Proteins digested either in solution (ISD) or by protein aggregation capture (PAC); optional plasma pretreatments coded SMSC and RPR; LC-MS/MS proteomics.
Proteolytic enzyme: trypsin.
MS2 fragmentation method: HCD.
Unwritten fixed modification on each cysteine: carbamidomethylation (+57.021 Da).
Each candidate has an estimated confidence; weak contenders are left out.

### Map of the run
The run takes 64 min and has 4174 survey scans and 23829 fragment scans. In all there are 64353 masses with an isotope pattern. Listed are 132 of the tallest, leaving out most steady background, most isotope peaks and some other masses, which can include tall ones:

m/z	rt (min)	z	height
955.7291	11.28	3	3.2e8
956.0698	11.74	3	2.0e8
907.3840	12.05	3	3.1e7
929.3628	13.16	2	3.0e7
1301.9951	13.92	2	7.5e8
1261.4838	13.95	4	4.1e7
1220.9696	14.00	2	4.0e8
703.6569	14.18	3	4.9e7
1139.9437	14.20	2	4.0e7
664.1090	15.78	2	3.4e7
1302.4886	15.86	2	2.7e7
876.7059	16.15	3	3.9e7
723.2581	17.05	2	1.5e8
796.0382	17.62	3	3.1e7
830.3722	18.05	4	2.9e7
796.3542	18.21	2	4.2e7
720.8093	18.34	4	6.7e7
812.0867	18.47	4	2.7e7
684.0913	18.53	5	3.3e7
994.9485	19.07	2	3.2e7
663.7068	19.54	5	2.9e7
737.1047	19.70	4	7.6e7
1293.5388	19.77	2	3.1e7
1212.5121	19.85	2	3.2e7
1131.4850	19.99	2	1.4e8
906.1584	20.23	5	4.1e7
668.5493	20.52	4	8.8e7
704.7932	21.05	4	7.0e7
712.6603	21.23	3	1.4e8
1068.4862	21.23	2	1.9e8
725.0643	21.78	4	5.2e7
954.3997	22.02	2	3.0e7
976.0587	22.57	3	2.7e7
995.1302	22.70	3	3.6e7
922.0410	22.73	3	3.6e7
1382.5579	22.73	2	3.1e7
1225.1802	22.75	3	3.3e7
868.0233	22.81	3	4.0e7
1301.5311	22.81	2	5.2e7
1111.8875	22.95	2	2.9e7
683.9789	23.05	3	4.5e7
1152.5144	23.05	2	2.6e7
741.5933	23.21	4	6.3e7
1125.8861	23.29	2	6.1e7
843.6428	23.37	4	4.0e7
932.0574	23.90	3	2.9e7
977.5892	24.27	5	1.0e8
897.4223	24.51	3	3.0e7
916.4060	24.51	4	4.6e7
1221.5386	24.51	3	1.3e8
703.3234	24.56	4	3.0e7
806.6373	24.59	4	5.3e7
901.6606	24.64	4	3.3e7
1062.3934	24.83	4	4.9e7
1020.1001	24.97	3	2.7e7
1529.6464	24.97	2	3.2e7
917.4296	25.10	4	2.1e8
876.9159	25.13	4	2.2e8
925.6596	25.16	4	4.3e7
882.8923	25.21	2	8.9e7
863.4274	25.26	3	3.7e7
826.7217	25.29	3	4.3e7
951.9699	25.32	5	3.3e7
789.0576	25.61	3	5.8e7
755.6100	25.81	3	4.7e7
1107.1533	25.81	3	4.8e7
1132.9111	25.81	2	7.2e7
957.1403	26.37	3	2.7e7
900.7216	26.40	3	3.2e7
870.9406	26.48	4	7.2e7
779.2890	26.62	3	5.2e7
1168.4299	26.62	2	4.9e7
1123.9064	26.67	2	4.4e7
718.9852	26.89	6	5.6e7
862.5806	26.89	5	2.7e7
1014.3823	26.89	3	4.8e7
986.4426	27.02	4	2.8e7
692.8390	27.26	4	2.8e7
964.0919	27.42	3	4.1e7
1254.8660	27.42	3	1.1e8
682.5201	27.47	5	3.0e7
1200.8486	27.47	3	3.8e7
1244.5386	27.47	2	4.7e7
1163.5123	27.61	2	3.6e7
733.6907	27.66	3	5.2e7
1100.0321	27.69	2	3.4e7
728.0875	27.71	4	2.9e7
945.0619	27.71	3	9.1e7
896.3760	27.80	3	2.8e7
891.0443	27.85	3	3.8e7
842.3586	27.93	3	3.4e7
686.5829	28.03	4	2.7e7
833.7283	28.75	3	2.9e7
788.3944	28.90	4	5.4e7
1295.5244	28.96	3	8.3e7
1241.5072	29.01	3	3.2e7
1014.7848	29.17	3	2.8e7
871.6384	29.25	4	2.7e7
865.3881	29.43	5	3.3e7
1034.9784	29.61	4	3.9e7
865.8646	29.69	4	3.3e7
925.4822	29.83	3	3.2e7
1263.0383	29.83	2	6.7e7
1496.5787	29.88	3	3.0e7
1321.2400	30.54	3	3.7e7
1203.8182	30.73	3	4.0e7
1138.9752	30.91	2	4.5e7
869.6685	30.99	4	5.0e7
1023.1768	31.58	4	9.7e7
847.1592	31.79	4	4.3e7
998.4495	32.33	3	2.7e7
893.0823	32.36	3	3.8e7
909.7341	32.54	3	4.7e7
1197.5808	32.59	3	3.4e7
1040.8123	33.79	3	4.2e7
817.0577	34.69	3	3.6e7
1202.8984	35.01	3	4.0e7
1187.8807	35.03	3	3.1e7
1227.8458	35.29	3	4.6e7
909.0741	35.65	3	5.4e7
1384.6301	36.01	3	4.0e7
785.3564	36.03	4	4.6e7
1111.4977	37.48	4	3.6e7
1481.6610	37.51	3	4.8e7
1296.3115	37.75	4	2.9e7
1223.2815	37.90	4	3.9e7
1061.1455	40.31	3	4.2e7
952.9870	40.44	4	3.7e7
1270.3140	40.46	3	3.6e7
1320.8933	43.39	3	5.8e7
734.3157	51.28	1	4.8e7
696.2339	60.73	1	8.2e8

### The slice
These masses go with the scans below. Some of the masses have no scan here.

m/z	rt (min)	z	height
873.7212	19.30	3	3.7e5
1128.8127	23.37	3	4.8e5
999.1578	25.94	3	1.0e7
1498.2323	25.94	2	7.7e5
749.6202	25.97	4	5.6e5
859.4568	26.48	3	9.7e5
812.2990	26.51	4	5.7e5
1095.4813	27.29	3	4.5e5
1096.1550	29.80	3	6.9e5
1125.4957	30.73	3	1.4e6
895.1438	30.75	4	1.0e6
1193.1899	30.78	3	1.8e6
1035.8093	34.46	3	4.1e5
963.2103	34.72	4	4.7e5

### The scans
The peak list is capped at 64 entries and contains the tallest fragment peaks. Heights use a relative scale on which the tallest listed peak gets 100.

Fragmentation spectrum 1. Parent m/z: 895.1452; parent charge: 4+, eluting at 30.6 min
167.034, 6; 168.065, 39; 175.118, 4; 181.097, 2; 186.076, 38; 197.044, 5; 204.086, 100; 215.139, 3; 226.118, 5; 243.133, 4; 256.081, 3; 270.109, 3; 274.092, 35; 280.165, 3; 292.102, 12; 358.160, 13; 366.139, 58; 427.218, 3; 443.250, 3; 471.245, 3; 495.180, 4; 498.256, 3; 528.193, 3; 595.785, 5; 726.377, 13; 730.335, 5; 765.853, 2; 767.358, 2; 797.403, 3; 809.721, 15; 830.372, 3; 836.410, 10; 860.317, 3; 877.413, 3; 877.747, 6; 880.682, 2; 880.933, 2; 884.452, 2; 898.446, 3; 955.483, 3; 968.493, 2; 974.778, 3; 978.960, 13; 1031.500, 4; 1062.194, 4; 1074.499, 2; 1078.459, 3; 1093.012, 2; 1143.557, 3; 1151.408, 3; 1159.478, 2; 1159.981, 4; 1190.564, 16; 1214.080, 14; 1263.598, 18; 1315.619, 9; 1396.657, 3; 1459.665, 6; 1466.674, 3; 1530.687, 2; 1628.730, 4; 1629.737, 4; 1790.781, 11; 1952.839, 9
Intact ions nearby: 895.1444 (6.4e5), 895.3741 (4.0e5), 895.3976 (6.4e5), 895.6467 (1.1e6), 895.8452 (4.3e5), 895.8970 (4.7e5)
Suggested sequence: LEDLPT[Glycan:O-HexNAc2Hex1NeuAc2]VEAPGDPQEPQNNAHR [0.90]
Fragment ions:
168.065  oxonium HexNAc-2H2O
175.118  y1
186.076  oxonium HexNAc-H2O
204.086  oxonium HexNAc
215.139  a2
226.118  int PQ
243.133  b2
270.109  int PGD
274.092  oxonium NeuAc-H2O
292.102  oxonium NeuAc
358.160  b3
366.139  oxonium HexHexNAc
427.218  int DLPT
443.250  a4
471.245  b4
498.256  int PTVEA
595.785  y10++
730.335  y13++
765.853  y14++
809.721  Y0+++
830.372  y15++
836.410  y7
877.413  Y1+++
877.747  Y1+++ isotope
968.493  b9
978.960  y18++
1093.012  y20++
1190.564  y10
1214.080  Y0++
1315.619  Y1++
1459.665  y13
1530.687  y14

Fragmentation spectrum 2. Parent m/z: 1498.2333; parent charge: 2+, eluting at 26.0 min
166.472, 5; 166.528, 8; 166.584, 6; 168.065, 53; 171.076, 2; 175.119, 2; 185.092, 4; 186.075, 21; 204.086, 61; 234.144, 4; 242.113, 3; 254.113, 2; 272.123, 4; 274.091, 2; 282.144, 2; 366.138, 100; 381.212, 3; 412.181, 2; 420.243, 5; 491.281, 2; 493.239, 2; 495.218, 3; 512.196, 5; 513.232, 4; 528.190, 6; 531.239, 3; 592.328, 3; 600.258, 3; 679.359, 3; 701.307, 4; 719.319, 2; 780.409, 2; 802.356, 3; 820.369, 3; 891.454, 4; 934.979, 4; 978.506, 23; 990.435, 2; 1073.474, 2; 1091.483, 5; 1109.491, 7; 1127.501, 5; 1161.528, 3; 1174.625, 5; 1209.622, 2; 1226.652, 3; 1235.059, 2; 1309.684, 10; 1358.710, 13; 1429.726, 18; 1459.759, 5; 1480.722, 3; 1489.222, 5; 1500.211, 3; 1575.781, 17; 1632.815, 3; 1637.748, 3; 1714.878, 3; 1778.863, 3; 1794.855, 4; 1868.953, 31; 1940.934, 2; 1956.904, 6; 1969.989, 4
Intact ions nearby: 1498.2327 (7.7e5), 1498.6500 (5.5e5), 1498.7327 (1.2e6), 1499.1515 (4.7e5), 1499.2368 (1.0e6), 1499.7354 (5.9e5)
Suggested sequence: TSTTSASTTSTTPGPGTTPSPVPTTSTASVSK [0.90]
Fragment ions:
171.076  b2-H2O
234.144  y2
272.123  b3-H2O
282.144  int PSP
381.212  int PSPV
420.243  y4
491.281  y5
531.239  b6-H2O
592.328  y6
679.359  y7
719.319  b8-H2O
780.409  y8
820.369  b9-H2O
934.979  y20++
978.506  y10
1109.491  b12-H2O
1127.501  b12
1174.625  y12
1358.710  y14
1459.759  y15
1489.222  precursor-H2O++
1637.748  b18
1714.878  y18
1868.953  y20
1969.989  y21

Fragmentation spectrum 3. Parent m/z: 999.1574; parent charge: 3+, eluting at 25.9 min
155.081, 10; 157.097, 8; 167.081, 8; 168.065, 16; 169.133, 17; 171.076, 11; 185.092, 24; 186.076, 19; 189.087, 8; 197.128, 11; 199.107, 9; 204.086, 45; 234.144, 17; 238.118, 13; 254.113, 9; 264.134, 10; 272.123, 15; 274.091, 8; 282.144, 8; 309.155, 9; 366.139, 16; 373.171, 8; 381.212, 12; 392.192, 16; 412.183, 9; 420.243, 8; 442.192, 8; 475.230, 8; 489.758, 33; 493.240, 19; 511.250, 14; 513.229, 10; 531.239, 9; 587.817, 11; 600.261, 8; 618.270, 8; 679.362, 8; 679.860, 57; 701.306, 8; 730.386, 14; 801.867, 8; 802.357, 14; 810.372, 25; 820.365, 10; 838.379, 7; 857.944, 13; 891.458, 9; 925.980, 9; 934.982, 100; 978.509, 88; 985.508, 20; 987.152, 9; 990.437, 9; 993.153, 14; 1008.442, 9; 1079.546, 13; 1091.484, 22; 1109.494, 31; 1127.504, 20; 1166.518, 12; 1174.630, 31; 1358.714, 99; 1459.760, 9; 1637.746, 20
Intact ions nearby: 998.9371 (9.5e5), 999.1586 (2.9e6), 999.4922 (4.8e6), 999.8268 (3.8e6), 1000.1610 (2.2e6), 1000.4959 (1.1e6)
Same neutral mass as scan 2, at another charge and at about the same time. The peaks in common include that scan's y2, y4, y7, y10, y12, y14, y15 and y20++.
Suggested sequence: TSTTSASTTSTTPGPGTTPSPVPTTSTASVSK [0.90]
Fragment ions:
155.081  int PG
157.097  int PS-CO
167.081  int PS-H2O
169.133  int PV-CO
171.076  b2-H2O
185.092  int PS
189.087  b2
197.128  int PV
199.107  int TP
234.144  y2
264.134  int PSP-H2O
272.123  b3-H2O
282.144  int PSP
309.155  int PGPG
373.171  b4-H2O
381.212  int PSPV
420.243  y4
489.758  y10++
511.250  int PGPGTT
531.239  b6-H2O
587.817  y12++
618.270  b7-H2O
679.362  y7
679.860  y14++
730.386  y15++
820.365  b9-H2O
838.379  b9
857.944  y18++
925.980  y20-H2O++
934.982  y20++
978.509  y10
985.508  y21++
993.153  precursor-H2O+++
1008.442  b11-H2O
1079.546  y23++
1109.494  b12-H2O
1127.504  b12
1174.630  y12
1358.714  y14
1459.760  y15
1637.746  b18

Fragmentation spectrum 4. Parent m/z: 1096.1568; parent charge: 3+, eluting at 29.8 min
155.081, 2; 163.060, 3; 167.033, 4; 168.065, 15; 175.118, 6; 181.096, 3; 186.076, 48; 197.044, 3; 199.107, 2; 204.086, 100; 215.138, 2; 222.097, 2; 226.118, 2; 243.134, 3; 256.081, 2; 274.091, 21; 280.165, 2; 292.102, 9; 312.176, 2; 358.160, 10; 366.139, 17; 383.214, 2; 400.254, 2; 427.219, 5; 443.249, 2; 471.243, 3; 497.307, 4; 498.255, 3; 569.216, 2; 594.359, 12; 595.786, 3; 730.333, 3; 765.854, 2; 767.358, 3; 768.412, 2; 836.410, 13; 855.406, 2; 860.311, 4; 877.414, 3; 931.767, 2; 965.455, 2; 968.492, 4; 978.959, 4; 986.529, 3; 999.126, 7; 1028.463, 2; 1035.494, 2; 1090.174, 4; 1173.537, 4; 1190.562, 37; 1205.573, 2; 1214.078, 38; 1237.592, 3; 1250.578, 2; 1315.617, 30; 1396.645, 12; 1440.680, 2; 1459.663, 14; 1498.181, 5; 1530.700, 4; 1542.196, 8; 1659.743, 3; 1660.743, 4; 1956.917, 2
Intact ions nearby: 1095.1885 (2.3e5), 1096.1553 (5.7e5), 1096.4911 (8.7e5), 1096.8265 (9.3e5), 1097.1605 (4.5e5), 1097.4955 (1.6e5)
Suggested sequence: LEDLPT[Glycan:O-HexNAc2Hex1NeuAc1]VEAPGDPQEPQNNAHR [0.90]
Fragment ions:
155.081  int PG
168.065  oxonium HexNAc-2H2O
175.118  y1
181.096  int PT-H2O
186.076  oxonium HexNAc-H2O
199.107  int PT
204.086  oxonium HexNAc
215.138  a2
226.118  int PQ
243.134  b2
274.091  oxonium NeuAc-H2O
292.102  oxonium NeuAc
312.176  y2
358.160  b3
366.139  oxonium HexHexNAc
383.214  y3
427.219  int DLPT
443.249  a4
471.243  b4
498.255  int PTVEA
595.786  y10++
730.333  y13++
765.854  y14++
768.412  b7
836.410  y7
877.414  Y1+++
965.455  y8
968.492  b9
978.959  y18++
1035.494  y19++
1173.537  y10-NH3
1190.562  y10
1214.078  Y0++
1237.592  b12
1315.617  Y1++
1459.663  y13
1530.700  y14
1659.743  y15
1660.743  y15 isotope
1956.917  y18

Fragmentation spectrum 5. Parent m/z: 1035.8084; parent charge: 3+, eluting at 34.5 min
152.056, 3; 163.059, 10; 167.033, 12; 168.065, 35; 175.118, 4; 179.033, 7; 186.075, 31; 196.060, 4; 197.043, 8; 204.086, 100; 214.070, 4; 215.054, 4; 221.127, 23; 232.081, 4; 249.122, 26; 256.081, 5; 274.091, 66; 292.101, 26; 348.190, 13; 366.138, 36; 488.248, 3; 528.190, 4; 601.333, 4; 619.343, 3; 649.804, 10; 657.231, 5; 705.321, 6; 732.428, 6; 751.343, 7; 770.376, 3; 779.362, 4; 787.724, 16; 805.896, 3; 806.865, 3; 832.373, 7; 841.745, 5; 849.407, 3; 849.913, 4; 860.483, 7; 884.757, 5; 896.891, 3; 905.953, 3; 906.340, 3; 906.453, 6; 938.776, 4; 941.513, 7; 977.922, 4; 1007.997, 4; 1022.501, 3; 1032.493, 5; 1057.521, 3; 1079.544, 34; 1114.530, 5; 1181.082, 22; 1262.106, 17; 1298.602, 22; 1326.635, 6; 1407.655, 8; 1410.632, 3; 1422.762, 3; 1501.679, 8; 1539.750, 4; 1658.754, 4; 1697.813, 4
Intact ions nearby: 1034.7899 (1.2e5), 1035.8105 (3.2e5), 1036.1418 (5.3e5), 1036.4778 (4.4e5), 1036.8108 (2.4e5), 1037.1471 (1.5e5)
Suggested sequence: TFVLSALQPSPTHSSSNTQR plus O-linked sugar of composition HexNAc1Hex1NeuAc2 (+947.323 Da), site not determined [0.90]
Fragment ions:
168.065  oxonium HexNAc-2H2O
175.118  y1
186.075  oxonium HexNAc-H2O
204.086  oxonium HexNAc
221.127  a2
249.122  b2
274.091  oxonium NeuAc-H2O
292.101  oxonium NeuAc
348.190  b3
366.138  oxonium HexHexNAc
601.333  b6-H2O
619.343  b6
649.804  y12++
657.231  oxonium HexHexNAcNeuAc
705.321  y13-NH3++
732.428  b7
770.376  y14++
779.362  y7
787.724  Y1+++
805.896  y15++
849.407  y16++
849.913  y16++ isotope
860.483  b8
905.953  y17++
906.453  y17++ isotope
1079.544  Y0++
1181.082  Y1++
1298.602  y12
1539.750  y14
1697.813  y16

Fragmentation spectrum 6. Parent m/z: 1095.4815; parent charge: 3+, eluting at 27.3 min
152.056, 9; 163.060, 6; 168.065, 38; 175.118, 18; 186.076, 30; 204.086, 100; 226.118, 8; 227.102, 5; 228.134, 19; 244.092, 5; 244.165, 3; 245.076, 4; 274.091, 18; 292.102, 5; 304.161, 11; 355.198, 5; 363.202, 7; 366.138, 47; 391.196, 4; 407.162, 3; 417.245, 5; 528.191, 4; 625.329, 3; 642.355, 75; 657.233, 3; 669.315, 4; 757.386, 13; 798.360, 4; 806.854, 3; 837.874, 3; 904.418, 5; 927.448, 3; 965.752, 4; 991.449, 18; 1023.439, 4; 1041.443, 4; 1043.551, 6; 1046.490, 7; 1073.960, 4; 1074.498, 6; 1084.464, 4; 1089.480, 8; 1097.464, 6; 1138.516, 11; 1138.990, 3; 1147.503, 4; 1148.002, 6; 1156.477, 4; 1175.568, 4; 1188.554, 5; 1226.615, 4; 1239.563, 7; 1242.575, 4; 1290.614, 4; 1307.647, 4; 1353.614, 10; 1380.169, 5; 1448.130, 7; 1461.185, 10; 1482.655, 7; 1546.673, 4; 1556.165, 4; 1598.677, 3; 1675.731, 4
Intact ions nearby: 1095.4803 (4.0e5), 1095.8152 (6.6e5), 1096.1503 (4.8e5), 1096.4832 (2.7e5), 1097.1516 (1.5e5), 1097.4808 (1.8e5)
Suggested sequence: AGVYPEKDQAENEDGAQENTFSM[Oxidation]DPQLER [0.99]
Fragment ions:
175.118  y1
228.134  b3
244.092  int DGA
304.161  y2
355.198  int PEK
363.202  a4
391.196  b4
417.245  y3
625.329  y5-NH3
642.355  y5
669.315  int PEKDQA
757.386  y6
837.874  b16++
904.418  y7
927.448  y8-CH4SO
991.449  y8
1023.439  b19++
1073.960  b20++
1089.480  precursor-H2O+++
1138.516  y9
1138.990  b21-NH3++
1147.503  b21++
1148.002  b21++ isotope
1175.568  y10-CH4SO
1188.554  b11
1239.563  y10
1353.614  y11
1482.655  y12
1546.673  b14
1598.677  y28-NH3++

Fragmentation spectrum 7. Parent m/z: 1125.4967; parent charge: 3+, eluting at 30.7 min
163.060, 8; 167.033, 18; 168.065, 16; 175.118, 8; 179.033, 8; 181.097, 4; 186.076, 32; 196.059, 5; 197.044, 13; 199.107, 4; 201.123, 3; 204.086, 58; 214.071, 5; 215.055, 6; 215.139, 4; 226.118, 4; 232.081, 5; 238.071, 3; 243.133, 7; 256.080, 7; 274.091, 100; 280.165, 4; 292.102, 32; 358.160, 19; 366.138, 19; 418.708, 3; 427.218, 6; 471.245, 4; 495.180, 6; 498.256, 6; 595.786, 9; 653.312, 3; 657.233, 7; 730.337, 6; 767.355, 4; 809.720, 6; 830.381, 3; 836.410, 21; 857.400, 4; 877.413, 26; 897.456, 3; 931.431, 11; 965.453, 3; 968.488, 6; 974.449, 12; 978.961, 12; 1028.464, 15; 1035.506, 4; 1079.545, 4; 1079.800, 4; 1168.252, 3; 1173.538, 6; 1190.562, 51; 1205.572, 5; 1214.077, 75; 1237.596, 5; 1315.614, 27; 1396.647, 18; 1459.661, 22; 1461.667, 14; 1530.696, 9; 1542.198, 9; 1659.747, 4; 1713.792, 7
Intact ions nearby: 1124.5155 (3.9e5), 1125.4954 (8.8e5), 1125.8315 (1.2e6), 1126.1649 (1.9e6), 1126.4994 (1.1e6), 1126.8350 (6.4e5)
Suggested sequence: LEDLPT[Glycan:O-HexNAc1Hex1NeuAc2]VEAPGDPQEPQNNAHR [0.90]
Fragment ions:
168.065  oxonium HexNAc-2H2O
175.118  y1
181.097  int PT-H2O
186.076  oxonium HexNAc-H2O
199.107  int PT
201.123  int TV
204.086  oxonium HexNAc
215.139  a2
226.118  int PQ
243.133  b2
274.091  oxonium NeuAc-H2O
292.102  oxonium NeuAc
358.160  b3
366.138  oxonium HexHexNAc
418.708  y7++
427.218  int DLPT
471.245  b4
498.256  int PTVEA
595.786  y10++
657.233  oxonium HexHexNAcNeuAc
730.337  y13++
809.720  Y0+++
830.381  y15++
836.410  y7
877.413  Y1+++
897.456  b8
965.453  y8
968.488  b9
978.961  y18++
1035.506  y19++
1173.538  y10-NH3
1190.562  y10
1214.077  Y0++
1237.596  b12
1315.614  Y1++
1459.661  y13
1530.696  y14
1659.747  y15

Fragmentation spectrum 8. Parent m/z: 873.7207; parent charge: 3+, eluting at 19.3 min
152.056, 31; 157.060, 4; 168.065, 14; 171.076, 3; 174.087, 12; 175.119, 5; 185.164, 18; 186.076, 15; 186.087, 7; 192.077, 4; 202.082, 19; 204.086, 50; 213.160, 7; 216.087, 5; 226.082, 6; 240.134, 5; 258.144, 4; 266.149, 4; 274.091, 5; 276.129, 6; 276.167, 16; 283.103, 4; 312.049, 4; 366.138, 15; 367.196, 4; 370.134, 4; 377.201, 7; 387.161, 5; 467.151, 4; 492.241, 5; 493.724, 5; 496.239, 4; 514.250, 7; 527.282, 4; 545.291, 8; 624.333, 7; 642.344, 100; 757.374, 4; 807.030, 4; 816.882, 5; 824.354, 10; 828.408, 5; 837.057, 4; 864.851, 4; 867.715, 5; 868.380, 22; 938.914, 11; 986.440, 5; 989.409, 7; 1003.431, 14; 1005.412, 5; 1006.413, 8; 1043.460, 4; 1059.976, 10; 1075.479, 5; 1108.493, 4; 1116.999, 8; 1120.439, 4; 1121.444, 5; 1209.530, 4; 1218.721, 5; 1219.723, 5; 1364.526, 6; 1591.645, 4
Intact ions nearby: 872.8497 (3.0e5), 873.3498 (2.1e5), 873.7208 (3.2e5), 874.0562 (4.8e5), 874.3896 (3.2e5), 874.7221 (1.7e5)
Suggested sequence: NSGQNLEEDM[Oxidation]GQSEQKADPPATEK [0.90]
Fragment ions:
174.087  a2
186.087  int GQ
202.082  b2
258.144  y2-H2O
266.149  int PPA
367.196  int PPAT
370.134  b4-NH3
377.201  y3
387.161  b4
496.239  int PPATE
527.282  y5-H2O
545.291  y5
624.333  y6-H2O
642.344  y6
757.374  y7
816.882  y15++
828.408  y8
867.715  precursor-H2O+++
938.914  y17++
989.409  b18++
1003.431  y18++
1059.976  y19++
1108.493  y20-NH3++
1116.999  y20++
1209.530  y22++

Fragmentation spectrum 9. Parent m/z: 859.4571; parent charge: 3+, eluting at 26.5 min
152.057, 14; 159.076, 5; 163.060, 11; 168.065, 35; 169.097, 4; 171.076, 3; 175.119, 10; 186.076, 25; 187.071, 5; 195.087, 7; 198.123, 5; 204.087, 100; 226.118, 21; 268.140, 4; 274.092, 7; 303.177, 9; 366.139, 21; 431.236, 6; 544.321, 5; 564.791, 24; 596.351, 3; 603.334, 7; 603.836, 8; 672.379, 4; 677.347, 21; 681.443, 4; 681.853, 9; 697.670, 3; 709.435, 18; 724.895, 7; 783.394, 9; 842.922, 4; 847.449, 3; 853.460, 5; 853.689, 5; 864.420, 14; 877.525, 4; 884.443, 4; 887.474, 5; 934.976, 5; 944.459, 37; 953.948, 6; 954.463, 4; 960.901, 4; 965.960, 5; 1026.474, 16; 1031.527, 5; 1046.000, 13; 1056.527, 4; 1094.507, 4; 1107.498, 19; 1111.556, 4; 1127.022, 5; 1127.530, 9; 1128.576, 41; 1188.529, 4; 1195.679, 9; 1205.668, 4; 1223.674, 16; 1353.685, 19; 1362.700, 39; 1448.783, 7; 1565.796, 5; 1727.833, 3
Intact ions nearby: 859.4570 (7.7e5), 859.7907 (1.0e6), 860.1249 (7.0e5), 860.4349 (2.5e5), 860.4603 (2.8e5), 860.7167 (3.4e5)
Suggested sequence: QRPTLLPATGSTPQPGSSQQIQQR [0.99]
Fragment ions:
175.119  y1
268.140  b2-NH3
303.177  y2
431.236  y3
544.321  y4
564.791  y10++
596.351  b5
603.334  b12-H2O++
603.836  b12-H2O++ isotope
672.379  y5
677.347  y12++
681.443  a6
709.435  b6
724.895  b14++
853.460  precursor-H2O+++
877.525  b8
887.474  y7
1031.527  y9
1111.556  y10-NH3
1128.576  y10
1195.679  a12
1205.668  b12-H2O
1223.674  b12
1353.685  y12
1448.783  b14

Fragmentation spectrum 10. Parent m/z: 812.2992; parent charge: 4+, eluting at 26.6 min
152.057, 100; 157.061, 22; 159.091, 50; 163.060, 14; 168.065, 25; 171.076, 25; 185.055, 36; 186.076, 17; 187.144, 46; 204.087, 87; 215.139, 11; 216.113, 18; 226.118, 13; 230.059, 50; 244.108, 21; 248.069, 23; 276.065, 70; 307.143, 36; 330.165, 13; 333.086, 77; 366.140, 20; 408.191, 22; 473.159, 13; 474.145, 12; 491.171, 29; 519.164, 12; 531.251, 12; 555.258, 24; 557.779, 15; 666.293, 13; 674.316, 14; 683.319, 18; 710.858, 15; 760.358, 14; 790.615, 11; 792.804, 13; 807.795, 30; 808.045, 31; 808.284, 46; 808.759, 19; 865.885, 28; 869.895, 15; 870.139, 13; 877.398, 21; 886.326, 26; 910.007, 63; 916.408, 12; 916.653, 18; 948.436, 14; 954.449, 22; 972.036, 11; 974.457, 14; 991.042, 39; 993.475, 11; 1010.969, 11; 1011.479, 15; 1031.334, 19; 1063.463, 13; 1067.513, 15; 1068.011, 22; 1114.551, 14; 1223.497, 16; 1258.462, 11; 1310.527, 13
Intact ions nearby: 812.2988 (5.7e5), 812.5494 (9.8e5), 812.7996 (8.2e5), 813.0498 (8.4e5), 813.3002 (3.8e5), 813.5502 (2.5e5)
Suggested sequence: CDGWADCTDHSDELNCSCDAGHQFTCK [0.99]
Fragment ions:
159.091  W immonium
248.069  a2
276.065  b2
307.143  y2
333.086  b3
408.191  y3
491.171  a4
519.164  b4
555.258  y4
666.293  y5-NH3
683.319  y5
792.804  y13++
807.795  precursor-H2O++++
808.045  precursor-NH3++++
877.398  y7
886.326  y22+++
910.007  y23+++
948.436  y8
972.036  y24+++
991.042  y25+++
1063.463  y9
1223.497  y10
1310.527  y11

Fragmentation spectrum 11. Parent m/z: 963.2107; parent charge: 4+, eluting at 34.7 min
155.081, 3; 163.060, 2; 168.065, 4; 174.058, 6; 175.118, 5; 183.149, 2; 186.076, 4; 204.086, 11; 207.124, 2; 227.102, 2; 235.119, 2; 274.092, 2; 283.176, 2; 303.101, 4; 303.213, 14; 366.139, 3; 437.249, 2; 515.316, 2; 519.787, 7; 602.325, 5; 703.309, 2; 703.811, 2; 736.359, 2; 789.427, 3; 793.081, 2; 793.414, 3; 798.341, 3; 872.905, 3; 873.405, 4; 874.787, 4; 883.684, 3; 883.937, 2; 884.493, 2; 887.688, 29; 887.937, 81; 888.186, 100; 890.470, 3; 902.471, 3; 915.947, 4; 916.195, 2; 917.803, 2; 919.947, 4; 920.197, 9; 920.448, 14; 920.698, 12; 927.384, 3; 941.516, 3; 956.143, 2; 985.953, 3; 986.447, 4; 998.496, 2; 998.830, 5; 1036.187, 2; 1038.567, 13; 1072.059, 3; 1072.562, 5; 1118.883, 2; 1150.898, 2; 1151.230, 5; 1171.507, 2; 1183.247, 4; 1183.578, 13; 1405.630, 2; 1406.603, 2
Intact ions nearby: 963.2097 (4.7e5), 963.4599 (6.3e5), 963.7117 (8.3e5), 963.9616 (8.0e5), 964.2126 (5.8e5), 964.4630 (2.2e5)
Suggested sequence: [Acetyl]-MEPPSCIQDEPFPHPLEPEPGVSAQPGPGKPSDKR [0.90]
Fragment ions:
174.058  b1
175.118  y1
303.101  b2
303.213  y2
519.787  y10++
602.325  y5
789.427  y16++
793.081  y23+++
793.414  y23+++ isotope
884.493  y8
887.688  y33++++
887.937  y33++++ isotope
888.186  y33++++ 2nd isotope
902.471  y18++
919.947  y34++++
920.197  y34++++ isotope
920.448  y34++++ 2nd isotope
920.698  y34++++ 3rd isotope
941.516  y9
998.496  y28+++
998.830  y28+++ isotope
1036.187  y29+++
1038.567  y10
1072.059  y21++
1072.562  y21++ isotope
1150.898  y32+++
1151.230  y32+++ isotope
1183.247  y33+++
1183.578  y33+++ isotope

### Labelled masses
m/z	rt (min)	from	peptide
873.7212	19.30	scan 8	NSGQNLEEDM[Oxidation]GQSEQKADPPATEK
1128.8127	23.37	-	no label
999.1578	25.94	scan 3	TSTTSASTTSTTPGPGTTPSPVPTTSTASVSK
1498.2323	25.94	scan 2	TSTTSASTTSTTPGPGTTPSPVPTTSTASVSK
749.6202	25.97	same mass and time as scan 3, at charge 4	TSTTSASTTSTTPGPGTTPSPVPTTSTASVSK
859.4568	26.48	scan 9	QRPTLLPATGSTPQPGSSQQIQQR
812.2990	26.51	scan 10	CDGWADCTDHSDELNCSCDAGHQFTCK
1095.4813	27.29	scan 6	AGVYPEKDQAENEDGAQENTFSM[Oxidation]DPQLER
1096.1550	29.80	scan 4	LEDLPT[Glycan:O-HexNAc2Hex1NeuAc1]VEAPGDPQEPQNNAHR
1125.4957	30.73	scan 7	LEDLPT[Glycan:O-HexNAc1Hex1NeuAc2]VEAPGDPQEPQNNAHR
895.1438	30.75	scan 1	LEDLPT[Glycan:O-HexNAc2Hex1NeuAc2]VEAPGDPQEPQNNAHR
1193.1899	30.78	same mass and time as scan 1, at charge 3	LEDLPT[Glycan:O-HexNAc2Hex1NeuAc2]VEAPGDPQEPQNNAHR
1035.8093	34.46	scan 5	TFVLSALQPSPTHSSSNTQR with O-linked sugar of composition HexNAc1Hex1NeuAc2 (+947.323 Da); the site is not settled
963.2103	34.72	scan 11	[Acetyl]-MEPPSCIQDEPFPHPLEPEPGVSAQPGPGKPSDKR